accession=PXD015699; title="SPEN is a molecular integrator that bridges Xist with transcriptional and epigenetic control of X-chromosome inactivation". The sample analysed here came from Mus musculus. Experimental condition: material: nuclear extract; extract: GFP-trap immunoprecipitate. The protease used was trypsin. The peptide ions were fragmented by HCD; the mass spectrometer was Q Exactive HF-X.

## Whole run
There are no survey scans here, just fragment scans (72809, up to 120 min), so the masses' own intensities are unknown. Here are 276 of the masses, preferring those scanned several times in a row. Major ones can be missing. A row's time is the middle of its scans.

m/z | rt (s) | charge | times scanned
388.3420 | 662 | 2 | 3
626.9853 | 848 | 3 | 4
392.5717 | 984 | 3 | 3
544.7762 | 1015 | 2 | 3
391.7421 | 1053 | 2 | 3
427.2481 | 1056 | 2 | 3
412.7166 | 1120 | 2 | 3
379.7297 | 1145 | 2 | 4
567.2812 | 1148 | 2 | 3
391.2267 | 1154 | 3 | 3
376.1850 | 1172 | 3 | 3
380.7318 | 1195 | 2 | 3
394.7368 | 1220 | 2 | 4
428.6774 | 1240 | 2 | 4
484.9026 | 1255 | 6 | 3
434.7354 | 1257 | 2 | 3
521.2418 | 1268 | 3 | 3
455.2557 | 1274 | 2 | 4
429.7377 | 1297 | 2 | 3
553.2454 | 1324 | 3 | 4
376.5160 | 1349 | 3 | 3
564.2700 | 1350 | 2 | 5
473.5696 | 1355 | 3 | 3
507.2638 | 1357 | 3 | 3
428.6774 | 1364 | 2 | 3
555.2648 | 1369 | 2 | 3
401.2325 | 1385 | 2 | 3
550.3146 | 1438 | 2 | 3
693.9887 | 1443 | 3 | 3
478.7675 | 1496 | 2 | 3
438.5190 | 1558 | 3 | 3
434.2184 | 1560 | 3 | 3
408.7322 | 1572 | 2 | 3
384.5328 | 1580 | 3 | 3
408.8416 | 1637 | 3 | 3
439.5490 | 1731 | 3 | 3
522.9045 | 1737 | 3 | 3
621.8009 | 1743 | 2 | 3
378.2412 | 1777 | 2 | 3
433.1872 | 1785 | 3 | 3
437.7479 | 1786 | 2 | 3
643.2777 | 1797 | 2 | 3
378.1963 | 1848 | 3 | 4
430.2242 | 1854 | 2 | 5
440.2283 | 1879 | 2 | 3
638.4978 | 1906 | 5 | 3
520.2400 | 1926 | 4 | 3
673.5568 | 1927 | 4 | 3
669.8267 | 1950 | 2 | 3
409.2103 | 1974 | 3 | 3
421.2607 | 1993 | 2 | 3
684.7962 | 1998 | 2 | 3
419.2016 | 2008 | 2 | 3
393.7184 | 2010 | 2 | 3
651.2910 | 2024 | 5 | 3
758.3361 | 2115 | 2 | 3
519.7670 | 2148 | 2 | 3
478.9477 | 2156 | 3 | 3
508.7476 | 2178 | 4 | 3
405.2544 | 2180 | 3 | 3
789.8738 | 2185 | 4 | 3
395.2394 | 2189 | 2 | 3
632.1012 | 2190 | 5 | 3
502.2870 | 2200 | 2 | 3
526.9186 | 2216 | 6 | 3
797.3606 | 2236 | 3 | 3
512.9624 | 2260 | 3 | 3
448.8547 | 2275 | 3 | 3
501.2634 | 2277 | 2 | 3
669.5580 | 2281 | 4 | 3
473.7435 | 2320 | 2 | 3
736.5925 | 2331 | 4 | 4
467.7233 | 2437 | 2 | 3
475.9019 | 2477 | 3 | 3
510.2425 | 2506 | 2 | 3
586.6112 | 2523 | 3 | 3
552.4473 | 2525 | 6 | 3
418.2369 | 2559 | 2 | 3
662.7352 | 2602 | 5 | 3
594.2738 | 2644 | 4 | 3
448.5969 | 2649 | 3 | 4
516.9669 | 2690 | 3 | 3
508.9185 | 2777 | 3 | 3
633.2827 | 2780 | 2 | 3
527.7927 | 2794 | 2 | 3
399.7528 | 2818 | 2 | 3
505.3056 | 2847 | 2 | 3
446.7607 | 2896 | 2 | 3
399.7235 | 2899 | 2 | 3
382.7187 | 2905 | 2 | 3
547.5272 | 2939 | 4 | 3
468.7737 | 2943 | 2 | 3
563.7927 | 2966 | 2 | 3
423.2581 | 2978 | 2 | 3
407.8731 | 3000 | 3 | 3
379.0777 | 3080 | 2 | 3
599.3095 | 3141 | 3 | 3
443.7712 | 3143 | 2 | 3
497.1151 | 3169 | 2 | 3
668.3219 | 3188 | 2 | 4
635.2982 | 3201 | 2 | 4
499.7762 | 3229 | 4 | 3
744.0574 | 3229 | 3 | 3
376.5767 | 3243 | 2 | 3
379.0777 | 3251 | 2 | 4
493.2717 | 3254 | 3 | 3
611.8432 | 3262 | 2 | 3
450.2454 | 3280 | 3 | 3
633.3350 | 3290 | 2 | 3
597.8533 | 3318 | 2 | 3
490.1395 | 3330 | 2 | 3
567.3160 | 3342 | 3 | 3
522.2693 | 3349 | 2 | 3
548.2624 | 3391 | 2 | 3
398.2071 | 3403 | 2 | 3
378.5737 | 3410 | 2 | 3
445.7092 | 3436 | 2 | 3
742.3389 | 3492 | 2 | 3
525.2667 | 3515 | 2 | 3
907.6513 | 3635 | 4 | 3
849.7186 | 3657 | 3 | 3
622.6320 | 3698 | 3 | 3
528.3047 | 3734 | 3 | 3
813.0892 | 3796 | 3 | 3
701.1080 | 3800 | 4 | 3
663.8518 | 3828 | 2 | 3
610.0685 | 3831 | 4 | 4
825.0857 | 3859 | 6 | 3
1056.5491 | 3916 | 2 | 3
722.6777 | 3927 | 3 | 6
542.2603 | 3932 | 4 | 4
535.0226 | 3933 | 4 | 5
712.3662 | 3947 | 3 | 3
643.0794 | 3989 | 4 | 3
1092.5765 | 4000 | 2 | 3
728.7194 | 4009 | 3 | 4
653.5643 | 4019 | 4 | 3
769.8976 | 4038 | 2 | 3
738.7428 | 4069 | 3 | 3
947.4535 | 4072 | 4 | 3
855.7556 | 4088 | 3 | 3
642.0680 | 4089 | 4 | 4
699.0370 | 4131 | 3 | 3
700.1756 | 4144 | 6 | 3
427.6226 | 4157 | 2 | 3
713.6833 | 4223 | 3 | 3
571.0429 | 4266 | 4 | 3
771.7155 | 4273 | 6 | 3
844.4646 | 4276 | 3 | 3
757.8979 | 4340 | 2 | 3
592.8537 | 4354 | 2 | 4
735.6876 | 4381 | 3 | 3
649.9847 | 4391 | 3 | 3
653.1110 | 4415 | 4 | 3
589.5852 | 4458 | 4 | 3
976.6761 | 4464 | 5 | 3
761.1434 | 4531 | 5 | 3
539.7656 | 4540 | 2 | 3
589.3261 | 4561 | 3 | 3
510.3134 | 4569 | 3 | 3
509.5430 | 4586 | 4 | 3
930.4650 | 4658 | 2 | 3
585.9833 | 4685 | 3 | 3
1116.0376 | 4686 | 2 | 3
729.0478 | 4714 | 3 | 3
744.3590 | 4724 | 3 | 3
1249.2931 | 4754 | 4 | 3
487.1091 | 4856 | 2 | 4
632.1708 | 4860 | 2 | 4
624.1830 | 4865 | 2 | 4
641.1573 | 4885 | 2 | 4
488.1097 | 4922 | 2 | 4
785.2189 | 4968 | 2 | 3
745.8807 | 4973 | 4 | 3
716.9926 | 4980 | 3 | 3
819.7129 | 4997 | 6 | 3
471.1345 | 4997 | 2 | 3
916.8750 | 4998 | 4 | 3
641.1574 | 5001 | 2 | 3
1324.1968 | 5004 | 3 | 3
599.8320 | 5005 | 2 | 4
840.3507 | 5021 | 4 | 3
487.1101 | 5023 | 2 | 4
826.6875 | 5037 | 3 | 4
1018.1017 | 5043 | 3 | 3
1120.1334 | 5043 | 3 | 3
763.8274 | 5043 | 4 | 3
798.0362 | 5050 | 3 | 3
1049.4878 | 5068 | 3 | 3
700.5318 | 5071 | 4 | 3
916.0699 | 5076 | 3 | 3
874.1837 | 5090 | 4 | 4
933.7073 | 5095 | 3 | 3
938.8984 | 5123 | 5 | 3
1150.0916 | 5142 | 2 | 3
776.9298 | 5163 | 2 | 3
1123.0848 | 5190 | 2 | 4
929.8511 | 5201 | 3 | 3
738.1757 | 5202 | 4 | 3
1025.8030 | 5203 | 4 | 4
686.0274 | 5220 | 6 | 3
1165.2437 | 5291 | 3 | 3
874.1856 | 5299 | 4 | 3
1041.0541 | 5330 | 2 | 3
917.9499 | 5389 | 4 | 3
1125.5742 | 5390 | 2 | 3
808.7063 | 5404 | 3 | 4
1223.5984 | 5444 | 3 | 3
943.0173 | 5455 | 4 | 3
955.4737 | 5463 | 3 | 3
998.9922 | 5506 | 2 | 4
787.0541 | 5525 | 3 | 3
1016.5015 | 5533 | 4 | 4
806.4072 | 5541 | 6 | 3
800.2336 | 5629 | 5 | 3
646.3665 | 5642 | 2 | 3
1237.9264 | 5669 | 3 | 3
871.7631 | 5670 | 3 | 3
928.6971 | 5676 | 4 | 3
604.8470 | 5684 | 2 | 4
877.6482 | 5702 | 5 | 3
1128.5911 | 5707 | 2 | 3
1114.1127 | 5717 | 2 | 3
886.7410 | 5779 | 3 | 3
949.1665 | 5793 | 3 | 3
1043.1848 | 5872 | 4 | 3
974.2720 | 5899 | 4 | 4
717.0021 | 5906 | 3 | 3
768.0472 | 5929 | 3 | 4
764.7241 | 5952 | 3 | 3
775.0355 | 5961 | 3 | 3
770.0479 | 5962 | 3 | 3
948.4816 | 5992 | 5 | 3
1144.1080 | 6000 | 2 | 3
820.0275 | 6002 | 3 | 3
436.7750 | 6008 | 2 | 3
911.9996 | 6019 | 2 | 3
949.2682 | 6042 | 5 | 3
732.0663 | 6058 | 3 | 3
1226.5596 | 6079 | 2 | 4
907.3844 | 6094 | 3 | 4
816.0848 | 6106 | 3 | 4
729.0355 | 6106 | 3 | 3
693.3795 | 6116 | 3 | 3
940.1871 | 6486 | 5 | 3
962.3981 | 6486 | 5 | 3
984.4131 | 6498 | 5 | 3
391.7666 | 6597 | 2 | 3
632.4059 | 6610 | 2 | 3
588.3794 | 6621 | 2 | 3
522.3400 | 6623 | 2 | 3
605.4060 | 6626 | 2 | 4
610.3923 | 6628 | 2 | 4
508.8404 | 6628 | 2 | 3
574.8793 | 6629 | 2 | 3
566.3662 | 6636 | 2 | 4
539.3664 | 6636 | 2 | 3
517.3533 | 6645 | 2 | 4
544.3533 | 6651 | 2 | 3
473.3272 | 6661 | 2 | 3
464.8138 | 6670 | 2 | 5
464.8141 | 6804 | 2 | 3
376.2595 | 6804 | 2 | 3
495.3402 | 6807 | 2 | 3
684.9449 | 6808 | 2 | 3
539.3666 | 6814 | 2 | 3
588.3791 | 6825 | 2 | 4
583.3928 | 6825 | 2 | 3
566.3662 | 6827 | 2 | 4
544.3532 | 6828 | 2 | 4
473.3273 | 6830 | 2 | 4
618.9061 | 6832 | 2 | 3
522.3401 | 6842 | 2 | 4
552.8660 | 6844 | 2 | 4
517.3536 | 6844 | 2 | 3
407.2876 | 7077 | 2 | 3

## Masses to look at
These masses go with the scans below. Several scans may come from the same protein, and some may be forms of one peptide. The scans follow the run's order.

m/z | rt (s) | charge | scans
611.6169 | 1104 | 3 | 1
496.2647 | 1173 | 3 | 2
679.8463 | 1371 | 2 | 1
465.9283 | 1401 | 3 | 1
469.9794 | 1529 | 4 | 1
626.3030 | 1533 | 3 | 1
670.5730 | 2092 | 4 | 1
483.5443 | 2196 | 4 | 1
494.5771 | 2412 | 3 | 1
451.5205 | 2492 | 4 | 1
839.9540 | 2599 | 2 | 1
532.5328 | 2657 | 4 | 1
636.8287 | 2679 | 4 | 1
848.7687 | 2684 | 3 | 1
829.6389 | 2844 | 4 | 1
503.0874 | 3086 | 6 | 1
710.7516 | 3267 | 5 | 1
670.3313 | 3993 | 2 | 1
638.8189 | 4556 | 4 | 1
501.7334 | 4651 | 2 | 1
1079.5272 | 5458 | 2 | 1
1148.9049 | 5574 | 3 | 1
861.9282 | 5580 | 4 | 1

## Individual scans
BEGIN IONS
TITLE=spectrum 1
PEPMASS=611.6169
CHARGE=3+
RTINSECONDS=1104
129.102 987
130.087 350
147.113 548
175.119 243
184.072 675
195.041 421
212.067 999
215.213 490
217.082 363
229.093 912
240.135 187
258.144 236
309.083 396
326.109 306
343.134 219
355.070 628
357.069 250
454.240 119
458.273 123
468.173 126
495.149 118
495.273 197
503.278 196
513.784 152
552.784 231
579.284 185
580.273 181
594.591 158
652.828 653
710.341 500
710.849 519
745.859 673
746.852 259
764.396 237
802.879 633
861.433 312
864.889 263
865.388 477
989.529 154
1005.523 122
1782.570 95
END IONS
Peptide call: NNNADAEDKSDRNLEK
Probability: 99%
Protein: Polyglutamine-binding protein 1 (Pqbp1, Q91VJ5)
Fragment annotation: 147.11 (y1), 503.28 (y4), 861.43 (y7), 989.53 (y8), 495.27 (y8^2), 552.78 (y9^2), 652.83 (y11^2), 710.34 (y12^2), 745.86 (y13^2), 802.88 (y14^2), 229.09 (b2), 343.13 (b3), 129.10 (y1-18), 130.09 (y1-17), 258.14 (y2-18), 212.07 (b2-17), 326.11 (b3-17)

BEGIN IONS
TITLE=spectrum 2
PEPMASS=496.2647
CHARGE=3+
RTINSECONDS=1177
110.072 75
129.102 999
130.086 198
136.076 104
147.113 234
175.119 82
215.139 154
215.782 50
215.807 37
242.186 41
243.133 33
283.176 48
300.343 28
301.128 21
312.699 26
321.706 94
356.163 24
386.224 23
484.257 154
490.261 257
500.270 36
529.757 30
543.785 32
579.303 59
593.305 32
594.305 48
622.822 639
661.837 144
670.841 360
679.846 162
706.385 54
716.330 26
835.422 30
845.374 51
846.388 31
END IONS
Peptide call: ELMRGEEGRPGKK
Probability: 90%
Protein: Chromodomain-helicase-DNA-binding protein 4 (Chd4, Q6PDQ2)
Fragment annotation: 147.11 (y1), 321.71 (y6^2), 386.22 (y7^2), 622.82 (y11^2), 243.13 (b2), 716.33 (b6), 845.37 (b7), 529.76 (b9^2), 670.84 (b12^2), 129.10 (y1-18), 130.09 (y1-17), 356.16 (b3-18), 661.84 (b12-18^2), 215.14 (a2), 490.26 (p-18^3), 283.18 (internal PGK)

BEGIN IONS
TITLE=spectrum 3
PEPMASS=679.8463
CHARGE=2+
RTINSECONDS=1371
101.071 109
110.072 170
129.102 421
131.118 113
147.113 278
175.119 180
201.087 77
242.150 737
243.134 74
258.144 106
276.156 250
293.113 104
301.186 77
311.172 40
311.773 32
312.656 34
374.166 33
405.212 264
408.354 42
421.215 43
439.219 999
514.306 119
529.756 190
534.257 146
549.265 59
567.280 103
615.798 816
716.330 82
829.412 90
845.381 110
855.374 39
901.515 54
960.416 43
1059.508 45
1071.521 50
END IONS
Compared with scan 2, this peptide measures about 128.09 Da lighter. Recurring here: that scan's b2, b6, b7, b9^2 and y1.
Peptide call: ELMRGEEGRPGK
Probability: 99%
Protein: Chromodomain-helicase-DNA-binding protein 4 (Chd4, Q6PDQ2)
Fragment annotation: 147.11 (y1), 301.19 (y3), 514.31 (y5), 829.41 (y8), 243.13 (b2), 716.33 (b6), 845.38 (b7), 529.76 (b9^2), 129.10 (y1-18)

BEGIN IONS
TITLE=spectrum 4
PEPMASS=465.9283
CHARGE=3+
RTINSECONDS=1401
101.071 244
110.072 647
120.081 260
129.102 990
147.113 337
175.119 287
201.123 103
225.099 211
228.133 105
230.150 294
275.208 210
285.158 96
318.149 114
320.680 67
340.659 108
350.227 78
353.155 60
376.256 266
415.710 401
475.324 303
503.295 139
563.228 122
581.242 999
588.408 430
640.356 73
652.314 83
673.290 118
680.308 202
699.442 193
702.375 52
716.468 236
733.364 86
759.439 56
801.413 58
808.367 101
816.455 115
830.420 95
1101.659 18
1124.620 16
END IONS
Peptide call: HSAGGGNVQIVTKK
Probability: 99%
Protein: a variant or close relative of Microtubule-associated protein 2 (Map2, P20357)
Fragment annotation: 147.11 (y1), 275.21 (y2), 376.26 (y3), 475.32 (y4), 588.41 (y5), 716.47 (y6), 225.10 (b2), 353.16 (b4), 581.24 (b7), 680.31 (b8), 340.66 (b8^2), 808.37 (b9), 129.10 (y1-18), 699.44 (y6-17), 350.23 (y6-17^2), 563.23 (b7-18), 652.31 (a8), 201.12 (internal VT), 228.13 (internal VQ), 230.15 (internal TK), 101.07 (imm. Q), 110.07 (imm. H)

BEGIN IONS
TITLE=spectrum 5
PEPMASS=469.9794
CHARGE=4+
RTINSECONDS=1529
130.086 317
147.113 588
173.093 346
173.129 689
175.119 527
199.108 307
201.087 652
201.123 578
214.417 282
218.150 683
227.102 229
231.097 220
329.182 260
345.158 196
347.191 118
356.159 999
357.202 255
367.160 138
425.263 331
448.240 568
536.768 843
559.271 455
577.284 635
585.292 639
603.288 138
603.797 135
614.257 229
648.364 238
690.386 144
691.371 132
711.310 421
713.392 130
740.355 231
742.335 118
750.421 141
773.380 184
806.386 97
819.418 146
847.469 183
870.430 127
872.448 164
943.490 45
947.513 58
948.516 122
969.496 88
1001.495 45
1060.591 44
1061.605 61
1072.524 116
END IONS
Peptide call: AEVKERTEEPMETEAK
Probability: 99%
Protein: Chromodomain-helicase-DNA-binding protein 4 (Chd4, Q6PDQ2)
Fragment annotation: 147.11 (y1), 218.15 (y2), 347.19 (y3), 448.24 (y4), 577.28 (y5), 201.09 (b2), 713.39 (b6), 357.20 (b6^2), 943.49 (b8), 1072.52 (b9), 536.77 (b9^2), 585.29 (b10^2), 130.09 (y1-17), 201.12 (y2-17), 329.18 (y3-18), 559.27 (y5-18), 173.09 (a2), 199.11 (internal EP-28), 227.10 (internal EP), 231.10 (internal TE)

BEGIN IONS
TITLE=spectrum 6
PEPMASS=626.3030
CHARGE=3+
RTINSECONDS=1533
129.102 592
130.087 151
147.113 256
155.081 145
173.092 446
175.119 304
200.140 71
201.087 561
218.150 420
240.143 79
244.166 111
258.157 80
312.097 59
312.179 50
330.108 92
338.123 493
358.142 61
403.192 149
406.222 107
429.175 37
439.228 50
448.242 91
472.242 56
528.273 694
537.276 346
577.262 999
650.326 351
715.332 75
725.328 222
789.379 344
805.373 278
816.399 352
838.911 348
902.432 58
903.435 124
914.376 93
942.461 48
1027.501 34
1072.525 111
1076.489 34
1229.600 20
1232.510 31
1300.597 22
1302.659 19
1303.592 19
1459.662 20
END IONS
Same neutral mass as scan 5, in a different charge state and at about the same time. Shared peaks include scan 5's b2, b9, y1, y2 and y4.
Peptide call: AEVKERTEEPMETEAK
Probability: 99%
Protein: Chromodomain-helicase-DNA-binding protein 4 (Chd4, Q6PDQ2)
Fragment annotation: 147.11 (y1), 218.15 (y2), 448.24 (y4), 805.37 (y7), 403.19 (y7^2), 725.33 (y12^2), 789.38 (y13^2), 838.91 (y14^2), 903.44 (y15^2), 201.09 (b2), 472.24 (b8^2), 1072.53 (b9), 715.33 (b12^2), 129.10 (y1-18), 130.09 (y1-17), 200.14 (y2-18), 1303.59 (y11-17), 173.09 (a2), 240.14 (internal RT-18), 258.16 (internal RT), 358.14 (internal EPM)

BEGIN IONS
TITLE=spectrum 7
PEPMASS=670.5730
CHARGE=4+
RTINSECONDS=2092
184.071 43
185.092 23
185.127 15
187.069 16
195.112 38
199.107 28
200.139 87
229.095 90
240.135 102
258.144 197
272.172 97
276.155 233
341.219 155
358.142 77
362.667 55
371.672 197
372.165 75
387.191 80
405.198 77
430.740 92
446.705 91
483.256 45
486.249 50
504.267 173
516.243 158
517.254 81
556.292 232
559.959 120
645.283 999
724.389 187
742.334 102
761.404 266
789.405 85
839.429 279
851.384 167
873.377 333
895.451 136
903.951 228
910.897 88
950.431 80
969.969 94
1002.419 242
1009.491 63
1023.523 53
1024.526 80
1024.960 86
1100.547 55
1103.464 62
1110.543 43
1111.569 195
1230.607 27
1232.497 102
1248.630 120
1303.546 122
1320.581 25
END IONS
Peptide call: ERTEEPMETEAKGTTEVEKVEEK
Probability: 98%
Protein: Chromodomain-helicase-DNA-binding protein 4 (Chd4, Q6PDQ2)
Fragment annotation: 276.16 (y2), 405.20 (y3), 504.27 (y4), 761.40 (y6), 430.74 (y7^2), 1248.63 (y11), 724.39 (y13^2), 483.26 (y13^3), 839.43 (y15^2), 559.96 (y15^3), 903.95 (y16^2), 516.24 (b4), 645.28 (b5), 742.33 (b6), 371.67 (b6^2), 873.38 (b7), 1002.42 (b8), 1103.46 (b9), 1303.55 (b11), 258.14 (y2-18), 1009.49 (y18-17^2), 362.67 (b6-18^2), 200.14 (internal AK), 358.14 (internal EPM)

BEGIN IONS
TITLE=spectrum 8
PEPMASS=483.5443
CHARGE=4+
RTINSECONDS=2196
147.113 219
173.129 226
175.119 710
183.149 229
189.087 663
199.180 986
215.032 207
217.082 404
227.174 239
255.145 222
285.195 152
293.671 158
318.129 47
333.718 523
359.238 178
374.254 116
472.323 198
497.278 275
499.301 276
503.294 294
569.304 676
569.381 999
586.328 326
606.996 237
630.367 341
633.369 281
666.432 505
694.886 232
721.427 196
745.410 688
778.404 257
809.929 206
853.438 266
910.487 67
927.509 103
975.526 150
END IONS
Peptide call: KGLRNDKDKPLPPLLAR
Probability: 90%
Protein: Chromodomain-helicase-DNA-binding protein 4 (Chd4, Q6PDQ2)
Fragment annotation: 175.12 (y1), 359.24 (y3), 472.32 (y4), 569.38 (y5), 285.20 (y5^2), 666.43 (y6), 333.72 (y6^2), 927.51 (b8), 633.37 (b11^2), 910.49 (b8-17), 721.43 (b13-18^2)

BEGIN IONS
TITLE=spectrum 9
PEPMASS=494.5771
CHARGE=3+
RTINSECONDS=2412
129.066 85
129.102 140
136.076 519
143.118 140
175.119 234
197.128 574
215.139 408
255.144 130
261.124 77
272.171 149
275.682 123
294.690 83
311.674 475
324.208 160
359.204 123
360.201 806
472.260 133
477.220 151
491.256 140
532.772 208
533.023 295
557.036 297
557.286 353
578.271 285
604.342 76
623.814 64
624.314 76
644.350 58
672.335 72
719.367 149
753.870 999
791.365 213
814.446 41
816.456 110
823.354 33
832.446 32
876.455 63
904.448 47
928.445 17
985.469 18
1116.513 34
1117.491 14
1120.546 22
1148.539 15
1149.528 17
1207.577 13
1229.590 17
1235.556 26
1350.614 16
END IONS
Peptide call: YERIDGGITGNMR
Probability: 90%
Protein: Chromodomain-helicase-DNA-binding protein 4 (Chd4, Q6PDQ2)
Fragment annotation: 175.12 (y1), 477.22 (y4), 578.27 (y5), 791.37 (b7), 904.45 (b8), 876.46 (a8), 136.08 (imm. Y)

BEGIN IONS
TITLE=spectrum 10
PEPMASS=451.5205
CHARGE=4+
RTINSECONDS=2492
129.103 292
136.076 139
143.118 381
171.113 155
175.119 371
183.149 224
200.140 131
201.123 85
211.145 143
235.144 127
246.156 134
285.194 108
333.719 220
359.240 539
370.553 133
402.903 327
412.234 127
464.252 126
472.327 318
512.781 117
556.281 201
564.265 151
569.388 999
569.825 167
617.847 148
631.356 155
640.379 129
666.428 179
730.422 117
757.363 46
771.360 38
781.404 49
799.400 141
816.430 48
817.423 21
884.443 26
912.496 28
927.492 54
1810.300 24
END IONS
Compared with scan 8, this peptide measures about 128.10 Da lighter. Shared peaks include scan 8's y1, y3, y4, y5^2, y6 and y6^2. Moved by the same mass: scan 8's b8 to 799.40 (b7 here).
Peptide call: GLRNDKDKPLPPLLAR
Probability: 99%
Protein: Chromodomain-helicase-DNA-binding protein 4 (Chd4, Q6PDQ2)
Fragment annotation: 175.12 (y1), 246.16 (y2), 359.24 (y3), 472.33 (y4), 285.19 (y5^2), 666.43 (y6), 333.72 (y6^2), 171.11 (b2), 556.28 (b5), 799.40 (b7), 927.49 (b8), 464.25 (b8^2), 512.78 (b9^2), 617.85 (b11^2), 412.23 (b11^3), 730.42 (y13-17^2), 781.40 (b7-18), 143.12 (a2), 183.15 (internal PL-28), 211.15 (internal PL)

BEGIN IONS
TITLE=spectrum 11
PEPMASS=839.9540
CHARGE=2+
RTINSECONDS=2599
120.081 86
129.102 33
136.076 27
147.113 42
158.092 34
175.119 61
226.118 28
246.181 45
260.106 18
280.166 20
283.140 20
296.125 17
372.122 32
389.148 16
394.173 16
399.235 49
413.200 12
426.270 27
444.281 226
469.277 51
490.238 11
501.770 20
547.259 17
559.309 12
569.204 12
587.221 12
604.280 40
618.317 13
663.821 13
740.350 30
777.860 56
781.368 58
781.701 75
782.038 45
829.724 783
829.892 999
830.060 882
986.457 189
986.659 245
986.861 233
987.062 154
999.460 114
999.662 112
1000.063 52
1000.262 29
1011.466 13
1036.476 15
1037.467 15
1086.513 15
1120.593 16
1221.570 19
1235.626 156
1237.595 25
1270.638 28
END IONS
Peptide call: LERPPETPTVDPTVK
Probability: 90%
Protein: Chromodomain-helicase-DNA-binding protein 4 (Chd4, Q6PDQ2)
Fragment annotation: 147.11 (y1), 246.18 (y2), 444.28 (y4), 559.31 (y5), 399.24 (b3), 1120.59 (b10), 1235.63 (b11), 618.32 (b11^2), 129.10 (y1-18), 426.27 (y4-18)

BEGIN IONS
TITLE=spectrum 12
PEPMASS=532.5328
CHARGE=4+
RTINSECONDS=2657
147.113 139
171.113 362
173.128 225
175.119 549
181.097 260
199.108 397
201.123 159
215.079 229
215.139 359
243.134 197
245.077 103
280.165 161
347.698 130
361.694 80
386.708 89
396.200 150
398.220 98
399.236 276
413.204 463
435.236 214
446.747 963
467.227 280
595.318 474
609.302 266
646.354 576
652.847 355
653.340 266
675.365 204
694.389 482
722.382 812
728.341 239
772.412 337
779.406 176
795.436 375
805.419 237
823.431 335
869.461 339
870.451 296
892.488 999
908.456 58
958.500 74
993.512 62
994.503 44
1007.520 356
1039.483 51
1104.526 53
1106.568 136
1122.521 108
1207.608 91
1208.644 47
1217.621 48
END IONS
Against scan 11, this peptide measures about 448.21 Da heavier. Shared peaks include scan 11's b3. Moved by the same mass: that scan's y1 to 595.32 (y4 here), y2 to 694.39 (y5 here), y4 to 892.49 (y7 here), y5 to 1007.52 (y8 here).
Peptide call: LERPPETPTVDPTVKYER
Probability: 99%
Protein: Chromodomain-helicase-DNA-binding protein 4 (Chd4, Q6PDQ2)
Fragment annotation: 175.12 (y1), 467.23 (y3), 595.32 (y4), 199.11 (y4^3), 694.39 (y5), 347.70 (y5^2), 795.44 (y6), 398.22 (y6^2), 892.49 (y7), 446.75 (y7^2), 1007.52 (y8), 1106.57 (y9), 652.85 (y11^2), 243.13 (b2), 399.24 (b3), 722.38 (b6), 361.69 (b6^2), 823.43 (b7), 805.42 (b7-18), 1217.62 (b11-18), 609.30 (b11-18^2), 215.14 (a2), 173.13 (internal TV-28), 201.12 (internal TV), 413.20 (internal PTVD)

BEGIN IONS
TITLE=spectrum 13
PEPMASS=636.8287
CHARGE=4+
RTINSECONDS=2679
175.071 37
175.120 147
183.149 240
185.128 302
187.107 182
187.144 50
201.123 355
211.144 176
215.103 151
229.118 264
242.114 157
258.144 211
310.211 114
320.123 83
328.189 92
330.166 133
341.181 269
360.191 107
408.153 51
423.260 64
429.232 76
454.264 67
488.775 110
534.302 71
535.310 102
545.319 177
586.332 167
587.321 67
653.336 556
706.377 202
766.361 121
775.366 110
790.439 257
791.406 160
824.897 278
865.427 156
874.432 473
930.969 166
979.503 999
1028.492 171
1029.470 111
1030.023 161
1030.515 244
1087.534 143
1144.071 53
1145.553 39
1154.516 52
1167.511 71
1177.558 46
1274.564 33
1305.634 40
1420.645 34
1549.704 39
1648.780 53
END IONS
Peptide call: SAVDLTPIVVEDKEEKKEEEEK
Probability: 90%
Protein: Chromodomain-helicase-DNA-binding protein 4 (Chd4, Q6PDQ2)
Fragment annotation: 1177.56 (y9), 1305.63 (y10), 653.34 (y10^2), 1549.70 (y12), 775.37 (y12^2), 1648.78 (y13), 824.90 (y13^2), 874.43 (y14^2), 930.97 (y15^2), 979.50 (y16^2), 1030.02 (y17^2), 1144.07 (y19^2), 258.14 (b3), 1030.52 (y8-18), 766.36 (y12-18^2), 865.43 (y14-18^2), 183.15 (internal PI-28), 187.11 (internal VD-28), 201.12 (internal DL-28), 211.14 (internal PI), 215.10 (internal VD), 229.12 (internal DL), 310.21 (internal PIV), 330.17 (internal DLT), 429.23 (internal VDLT)

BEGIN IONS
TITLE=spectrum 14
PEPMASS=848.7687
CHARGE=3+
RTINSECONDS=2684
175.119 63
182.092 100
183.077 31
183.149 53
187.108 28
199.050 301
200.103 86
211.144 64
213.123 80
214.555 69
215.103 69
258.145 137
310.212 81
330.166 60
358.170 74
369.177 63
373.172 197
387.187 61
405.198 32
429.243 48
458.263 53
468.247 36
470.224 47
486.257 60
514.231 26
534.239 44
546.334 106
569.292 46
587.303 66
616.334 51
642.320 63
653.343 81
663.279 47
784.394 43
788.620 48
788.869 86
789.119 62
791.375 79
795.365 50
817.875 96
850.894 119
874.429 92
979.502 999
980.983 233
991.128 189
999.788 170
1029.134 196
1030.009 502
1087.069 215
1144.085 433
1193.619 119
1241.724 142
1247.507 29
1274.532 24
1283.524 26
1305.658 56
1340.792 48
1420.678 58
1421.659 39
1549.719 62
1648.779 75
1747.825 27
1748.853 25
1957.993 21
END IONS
The same neutral mass as scan 13, in a different charge state and at about the same time. Shared peaks include that scan's b3, y10, y12, y13, y14^2, y16^2, y17^2 and y19^2.
Peptide call: SAVDLTPIVVEDKEEKKEEEEK
Probability: 99%
Protein: Chromodomain-helicase-DNA-binding protein 4 (Chd4, Q6PDQ2)
Fragment annotation: 405.20 (y3), 534.24 (y4), 663.28 (y5), 791.38 (y6), 1305.66 (y10), 1420.68 (y11), 1549.72 (y12), 1648.78 (y13), 1747.83 (y14), 874.43 (y14^2), 1957.99 (y16), 979.50 (y16^2), 1030.01 (y17^2), 1144.09 (y19^2), 1193.62 (y20^2), 258.15 (b3), 373.17 (b4), 486.26 (b5), 587.30 (b6), 387.19 (y3-18), 468.25 (b5-18), 569.29 (b6-18), 458.26 (a5), 183.15 (internal PI-28), 187.11 (internal VD-28), 211.14 (internal PI), 215.10 (internal VD), 310.21 (internal PIV), 330.17 (internal DLT)

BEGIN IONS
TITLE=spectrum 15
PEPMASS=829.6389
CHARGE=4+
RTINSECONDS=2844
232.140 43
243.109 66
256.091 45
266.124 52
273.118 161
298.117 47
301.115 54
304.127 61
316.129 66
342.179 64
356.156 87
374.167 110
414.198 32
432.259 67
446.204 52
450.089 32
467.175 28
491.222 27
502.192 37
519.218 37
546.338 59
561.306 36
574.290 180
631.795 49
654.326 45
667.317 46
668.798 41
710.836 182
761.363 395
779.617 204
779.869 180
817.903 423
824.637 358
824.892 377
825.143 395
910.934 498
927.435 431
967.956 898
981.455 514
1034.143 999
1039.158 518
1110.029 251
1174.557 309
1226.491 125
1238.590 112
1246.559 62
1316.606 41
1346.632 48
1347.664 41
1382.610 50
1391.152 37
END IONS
Peptide call: SQGTYSDTKENGINGELTSADRETAEEVSAR
Probability: 99%
Protein: Microtubule-associated protein 2 (Map2, P20357)
Fragment annotation: 432.26 (y4), 561.31 (y5), 574.29 (y10^2), 631.80 (y11^2), 667.32 (y12^2), 710.84 (y13^2), 761.36 (y14^2), 817.90 (y15^2), 910.93 (y17^2), 967.96 (y18^2), 1110.03 (y21^2), 1174.56 (y22^2), 1238.59 (y23^2), 1346.63 (y25^2), 981.46 (y27^3), 1034.14 (y29^3), 273.12 (b3), 374.17 (b4), 1316.61 (y12-17), 256.09 (b3-17), 356.16 (b4-18), 519.22 (b5-18), 825.14 (p-18^4), 301.12 (internal ENG), 342.18 (internal GING), 414.20 (internal ENGI), 467.18 (internal TYSD)

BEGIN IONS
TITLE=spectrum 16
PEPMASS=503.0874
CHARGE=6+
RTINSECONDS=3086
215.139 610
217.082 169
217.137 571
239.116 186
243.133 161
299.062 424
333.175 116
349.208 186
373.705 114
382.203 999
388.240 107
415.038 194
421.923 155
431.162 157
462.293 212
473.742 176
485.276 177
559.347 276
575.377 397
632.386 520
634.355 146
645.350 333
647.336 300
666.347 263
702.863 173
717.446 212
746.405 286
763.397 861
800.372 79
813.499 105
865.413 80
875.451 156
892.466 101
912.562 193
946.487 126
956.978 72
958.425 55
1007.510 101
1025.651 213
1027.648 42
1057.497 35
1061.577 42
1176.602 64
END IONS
Peptide call: KVQEFEHVNGRWSMPELAEVEENKK
Probability: 90%
Protein: Chromodomain-helicase-DNA-binding protein 4 (Chd4, Q6PDQ2)
Fragment annotation: 647.34 (y5), 746.41 (y6), 373.71 (y6^2), 875.45 (y7), 946.49 (y8), 473.74 (y8^2), 485.28 (b4), 333.18 (b8^3)

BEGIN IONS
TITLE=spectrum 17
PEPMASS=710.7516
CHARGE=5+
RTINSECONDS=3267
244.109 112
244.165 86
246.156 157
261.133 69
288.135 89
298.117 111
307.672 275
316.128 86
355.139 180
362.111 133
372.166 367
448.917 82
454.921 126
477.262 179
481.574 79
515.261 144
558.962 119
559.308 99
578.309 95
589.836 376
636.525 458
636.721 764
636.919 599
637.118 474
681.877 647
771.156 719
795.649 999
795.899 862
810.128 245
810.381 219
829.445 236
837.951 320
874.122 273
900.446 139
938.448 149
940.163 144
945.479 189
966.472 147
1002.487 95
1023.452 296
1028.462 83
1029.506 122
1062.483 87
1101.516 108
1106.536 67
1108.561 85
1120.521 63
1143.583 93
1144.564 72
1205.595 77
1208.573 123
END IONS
Peptide call: WGQPPS(+79.97)PTPVPRPPDADPNTPSPKPLEGRPER
Probability: 60%
Next best: WGQPPSPT(+79.97)PVPRPPDADPNTPSPKPLEGRPER (25%); something else (15%)
Localization is not certain.
Protein: Chromodomain-helicase-DNA-binding protein 4 (Chd4, Q6PDQ2)
Fragment annotation for the first candidate: 307.67 (y5^2), 477.26 (y8^2), 589.84 (y10^2), 681.88 (y12^2), 454.92 (y12^3), 837.95 (y15^2), 244.11 (b2), 372.17 (b3), 355.14 (b3-17), 1029.51 (b10-98), 362.11 (internal PPS(+79.97))

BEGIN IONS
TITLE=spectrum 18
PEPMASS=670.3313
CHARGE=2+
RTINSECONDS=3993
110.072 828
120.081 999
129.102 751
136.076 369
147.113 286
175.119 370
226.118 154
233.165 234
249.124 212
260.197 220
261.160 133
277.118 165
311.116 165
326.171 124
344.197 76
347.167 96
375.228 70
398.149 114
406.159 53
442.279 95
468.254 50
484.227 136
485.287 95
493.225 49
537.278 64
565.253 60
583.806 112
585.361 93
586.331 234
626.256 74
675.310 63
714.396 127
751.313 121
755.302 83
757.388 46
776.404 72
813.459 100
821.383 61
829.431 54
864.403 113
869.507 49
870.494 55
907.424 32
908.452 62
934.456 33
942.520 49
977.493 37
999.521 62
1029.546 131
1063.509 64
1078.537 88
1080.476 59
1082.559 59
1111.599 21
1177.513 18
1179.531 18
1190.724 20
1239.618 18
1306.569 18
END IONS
Peptide call: (+42.01)-MHSLDEPLDLK
Probability: 99%
Protein: Zinc finger protein GLIS2 (Glis2, Q8VDL9)
Fragment annotation: 147.11 (y1), 260.20 (y2), 375.23 (y3), 585.36 (y5), 714.40 (y6), 829.43 (y7), 942.52 (y8), 1029.55 (y9), 583.81 (y10^2), 311.12 (b2), 398.15 (b3), 626.26 (b5), 755.30 (b6), 1080.48 (b9), 129.10 (y1-18), 493.23 (b4-18), 326.17 (internal PLD), 110.07 (imm. H)

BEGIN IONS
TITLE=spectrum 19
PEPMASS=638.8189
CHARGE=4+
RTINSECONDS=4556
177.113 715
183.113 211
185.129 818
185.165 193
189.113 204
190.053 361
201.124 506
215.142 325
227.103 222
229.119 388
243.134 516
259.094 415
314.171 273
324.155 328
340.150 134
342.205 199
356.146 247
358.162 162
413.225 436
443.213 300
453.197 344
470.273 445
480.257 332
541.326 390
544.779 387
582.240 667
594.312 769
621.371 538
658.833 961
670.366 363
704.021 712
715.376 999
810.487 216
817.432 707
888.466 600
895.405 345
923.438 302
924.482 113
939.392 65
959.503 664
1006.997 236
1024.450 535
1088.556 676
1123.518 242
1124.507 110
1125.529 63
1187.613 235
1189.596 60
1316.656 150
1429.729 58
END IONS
Peptide call: ALEEPPEEEVLEVEAAFEKHTR
Probability: 99%
Protein: Zinc finger protein 710 (Znf710, Q3U288)
Fragment annotation: 413.23 (y3), 541.33 (y4), 670.37 (y5), 817.43 (y6), 888.47 (y7), 959.50 (y8), 480.26 (y8^2), 1088.56 (y9), 544.78 (y9^2), 1187.61 (y10), 594.31 (y10^2), 1316.66 (y11), 658.83 (y11^2), 1429.73 (y12), 715.38 (y12^2), 1007.00 (y17^2), 704.02 (y18^3), 185.13 (b2), 314.17 (b3), 443.21 (b4), 895.41 (b8), 1024.45 (b9), 1123.52 (b10), 201.12 (internal EV-28), 227.10 (internal EP), 229.12 (internal EV), 243.13 (internal LE), 259.09 (internal EE), 324.16 (internal EPP), 340.15 (internal EEV-18), 342.21 (internal EVL), 356.15 (internal EEP), 358.16 (internal EEV), 453.20 (internal EEPP), 582.24 (internal PPEEE)

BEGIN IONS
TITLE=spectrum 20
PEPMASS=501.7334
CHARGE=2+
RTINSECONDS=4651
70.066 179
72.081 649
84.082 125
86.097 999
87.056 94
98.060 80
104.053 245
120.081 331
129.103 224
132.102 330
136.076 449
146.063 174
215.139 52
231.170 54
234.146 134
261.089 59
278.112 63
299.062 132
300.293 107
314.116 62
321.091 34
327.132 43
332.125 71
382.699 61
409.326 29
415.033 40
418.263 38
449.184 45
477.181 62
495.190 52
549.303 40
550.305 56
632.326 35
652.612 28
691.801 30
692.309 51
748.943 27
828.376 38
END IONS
Peptide call: EMAYYNVL
Probability: 99%
Protein: Zinc finger protein 710 (Znf710, Q3U288)
Fragment annotation: 132.10 (y1), 231.17 (y2), 261.09 (b2), 332.13 (b3), 495.19 (b4), 314.12 (b3-18), 477.18 (b4-18), 278.11 (internal YN), 327.13 (internal YY), 72.08 (imm. V), 86.10 (imm. L/I), 87.06 (imm. N), 104.05 (imm. M), 136.08 (imm. Y)

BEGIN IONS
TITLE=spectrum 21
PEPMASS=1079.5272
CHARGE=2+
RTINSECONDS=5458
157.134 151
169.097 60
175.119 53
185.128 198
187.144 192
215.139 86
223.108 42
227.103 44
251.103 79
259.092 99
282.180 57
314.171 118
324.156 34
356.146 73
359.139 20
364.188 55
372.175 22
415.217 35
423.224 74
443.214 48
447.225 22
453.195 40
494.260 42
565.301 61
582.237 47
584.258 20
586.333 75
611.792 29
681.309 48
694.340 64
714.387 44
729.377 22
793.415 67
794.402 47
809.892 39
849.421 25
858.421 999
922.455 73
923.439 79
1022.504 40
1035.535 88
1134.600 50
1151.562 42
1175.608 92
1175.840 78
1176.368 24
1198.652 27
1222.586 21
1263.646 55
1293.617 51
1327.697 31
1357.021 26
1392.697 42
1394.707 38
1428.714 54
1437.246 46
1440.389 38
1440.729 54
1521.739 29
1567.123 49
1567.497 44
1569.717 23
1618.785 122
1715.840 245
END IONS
Compared with scan 19, the neutral mass is about 394.21 Da lighter. Shared peaks include scan 19's b2, b3 and b4. Moved by the same mass: scan 19's y6 to 423.22 (y3 here), y7 to 494.26 (y4 here), y8 to 565.30 (y5 here), y9 to 694.34 (y6 here), y10 to 793.42 (y7 here).
Peptide call: ALEEPPEEEVLEVEAAFEK
Probability: 99%
Protein: Zinc finger protein 710 (Znf710, Q3U288)
Fragment annotation: 423.22 (y3), 494.26 (y4), 565.30 (y5), 694.34 (y6), 793.42 (y7), 922.46 (y8), 1035.54 (y9), 1134.60 (y10), 1263.65 (y11), 1392.70 (y12), 1521.74 (y13), 1618.79 (y14), 809.89 (y14^2), 1715.84 (y15), 858.42 (y15^2), 185.13 (b2), 314.17 (b3), 443.21 (b4), 849.42 (y15-18^2), 157.13 (a2), 415.22 (a4), 227.10 (internal EP), 259.09 (internal EE), 324.16 (internal EPP), 356.15 (internal EEP), 372.18 (internal LEE), 453.20 (internal EEPP), 582.24 (internal PPEEE), 584.26 (internal PEEEV), 681.31 (internal PPEEEV)

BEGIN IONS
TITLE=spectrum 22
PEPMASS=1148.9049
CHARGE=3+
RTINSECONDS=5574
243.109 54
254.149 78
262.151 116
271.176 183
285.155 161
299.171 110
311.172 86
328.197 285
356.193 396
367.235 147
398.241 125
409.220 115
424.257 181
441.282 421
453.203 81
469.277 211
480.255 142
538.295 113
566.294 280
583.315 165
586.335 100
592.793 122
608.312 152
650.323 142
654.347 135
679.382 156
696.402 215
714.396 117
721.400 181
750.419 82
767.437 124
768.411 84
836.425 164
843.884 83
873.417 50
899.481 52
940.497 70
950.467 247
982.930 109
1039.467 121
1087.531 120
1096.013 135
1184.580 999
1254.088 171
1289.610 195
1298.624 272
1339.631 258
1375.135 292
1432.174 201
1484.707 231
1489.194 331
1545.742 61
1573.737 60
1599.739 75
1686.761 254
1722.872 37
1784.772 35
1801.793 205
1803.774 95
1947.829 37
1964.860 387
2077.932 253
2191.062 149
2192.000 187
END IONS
Peptide call: AGGLGINLATADTVIIYDSDWNPHNDIQAFSR
Probability: 90%
Protein: Chromodomain-helicase-DNA-binding protein 4 (Chd4, Q6PDQ2) (or a close relative)
Fragment annotation: 262.15 (y2), 409.22 (y3), 480.26 (y4), 608.31 (y5), 721.40 (y6), 836.43 (y7), 950.47 (y8), 1087.53 (y9), 1184.58 (y10), 592.79 (y10^2), 1298.62 (y11), 1484.71 (y12), 1599.74 (y13), 1686.76 (y14), 843.88 (y14^2), 1801.79 (y15), 1964.86 (y16), 982.93 (y16^2), 2077.93 (y17), 1039.47 (y17^2), 1096.01 (y18^2), 1339.63 (y23^2), 1375.14 (y24^2), 299.17 (b4), 356.19 (b5), 469.28 (b6), 583.32 (b7), 696.40 (b8), 767.44 (b9), 1784.77 (y15-17), 1947.83 (y16-17), 566.29 (b7-17), 679.38 (b8-17), 750.42 (b9-17), 271.18 (a4), 328.20 (a5), 441.28 (a6), 285.16 (internal GIN), 398.24 (internal LGIN)

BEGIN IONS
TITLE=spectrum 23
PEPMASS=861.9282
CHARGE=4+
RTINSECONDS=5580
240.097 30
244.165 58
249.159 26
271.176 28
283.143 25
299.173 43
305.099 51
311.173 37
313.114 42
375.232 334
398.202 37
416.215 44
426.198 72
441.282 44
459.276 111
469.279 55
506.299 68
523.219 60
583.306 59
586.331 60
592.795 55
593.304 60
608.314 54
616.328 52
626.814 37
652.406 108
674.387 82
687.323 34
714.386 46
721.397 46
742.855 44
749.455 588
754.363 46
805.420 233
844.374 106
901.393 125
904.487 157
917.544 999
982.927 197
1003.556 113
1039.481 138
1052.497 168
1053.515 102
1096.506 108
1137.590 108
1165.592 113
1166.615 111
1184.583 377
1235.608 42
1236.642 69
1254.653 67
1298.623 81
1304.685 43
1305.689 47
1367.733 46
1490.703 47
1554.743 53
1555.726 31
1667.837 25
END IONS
Same neutral mass as scan 22, at another charge and at about the same time. Recurring here: that scan's b6, y5, y6, y10, y10^2, y11, y16^2 and y17^2.
Peptide call: AGGLGINLATADTVIIYDSDWNPHNDIQAFSR
Probability: 90%
Protein: Chromodomain-helicase-DNA-binding protein 4 (Chd4, Q6PDQ2) (or a close relative)
Fragment annotation: 608.31 (y5), 721.40 (y6), 1184.58 (y10), 592.80 (y10^2), 1298.62 (y11), 742.86 (y12^2), 901.39 (y15^2), 982.93 (y16^2), 1039.48 (y17^2), 299.17 (b4), 469.28 (b6), 1254.65 (b14), 1367.73 (b15), 1137.59 (b13-18), 1236.64 (b14-18), 271.18 (a4), 441.28 (a6)

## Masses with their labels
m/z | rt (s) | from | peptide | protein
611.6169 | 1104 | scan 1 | NNNADAEDKSDRNLEK | Pqbp1
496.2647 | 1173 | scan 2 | ELMRGEEGRPGKK | Chd4
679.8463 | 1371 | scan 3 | ELMRGEEGRPGK | Chd4
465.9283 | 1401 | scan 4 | HSAGGGNVQIVTKK | a variant or close relative of Map2
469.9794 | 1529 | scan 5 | AEVKERTEEPMETEAK | Chd4
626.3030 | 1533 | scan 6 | AEVKERTEEPMETEAK | Chd4
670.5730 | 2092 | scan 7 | ERTEEPMETEAKGTTEVEKVEEK | Chd4
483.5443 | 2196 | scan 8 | KGLRNDKDKPLPPLLAR | Chd4
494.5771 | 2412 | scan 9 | YERIDGGITGNMR | Chd4
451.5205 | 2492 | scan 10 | GLRNDKDKPLPPLLAR | Chd4
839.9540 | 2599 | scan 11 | LERPPETPTVDPTVK | Chd4
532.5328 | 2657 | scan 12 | LERPPETPTVDPTVKYER | Chd4
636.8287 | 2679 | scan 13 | SAVDLTPIVVEDKEEKKEEEEK | Chd4
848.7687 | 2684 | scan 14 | SAVDLTPIVVEDKEEKKEEEEK | Chd4
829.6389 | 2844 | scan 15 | SQGTYSDTKENGINGELTSADRETAEEVSAR | Map2
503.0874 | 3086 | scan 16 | KVQEFEHVNGRWSMPELAEVEENKK | Chd4
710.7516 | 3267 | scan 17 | WGQPPS(+79.97)PTPVPRPPDADPNTPSPKPLEGRPER (site uncertain) | Chd4
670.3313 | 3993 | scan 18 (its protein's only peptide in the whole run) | (+42.01)-MHSLDEPLDLK | Glis2 (rests on one peptide)
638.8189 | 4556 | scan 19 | ALEEPPEEEVLEVEAAFEKHTR | Znf710
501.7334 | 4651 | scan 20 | EMAYYNVL | Znf710
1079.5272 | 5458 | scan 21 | ALEEPPEEEVLEVEAAFEK | Znf710
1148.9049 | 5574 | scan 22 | AGGLGINLATADTVIIYDSDWNPHNDIQAFSR | Chd4 (or a close relative)
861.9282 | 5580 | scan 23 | AGGLGINLATADTVIIYDSDWNPHNDIQAFSR | Chd4 (or a close relative)

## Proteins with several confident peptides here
- Scans 2, 3, 5, 6, 7, 8, 9, 10, 11, 12, 13, 14, 16, 17, 22 and 23: 13 peptides of Chromodomain-helicase-DNA-binding protein 4 (Chd4, Q6PDQ2). These scans cover residues 503-534, 669-681, 690-707, 1086-1098, 1121-1152, 1383-1399, 1498-1522 and 1624-1672 of its 1915 residues. 1 of the peptides could also come from a close relative.
- Scans 4 and 15: 2 peptides of Microtubule-associated protein 2 (Map2, P20357) or of its close relatives.
- Scans 19, 20 and 21: 3 peptides of Zinc finger protein 710 (Znf710, Q3U288). These scans cover residues 75-96 and 659-666 of its 666 residues.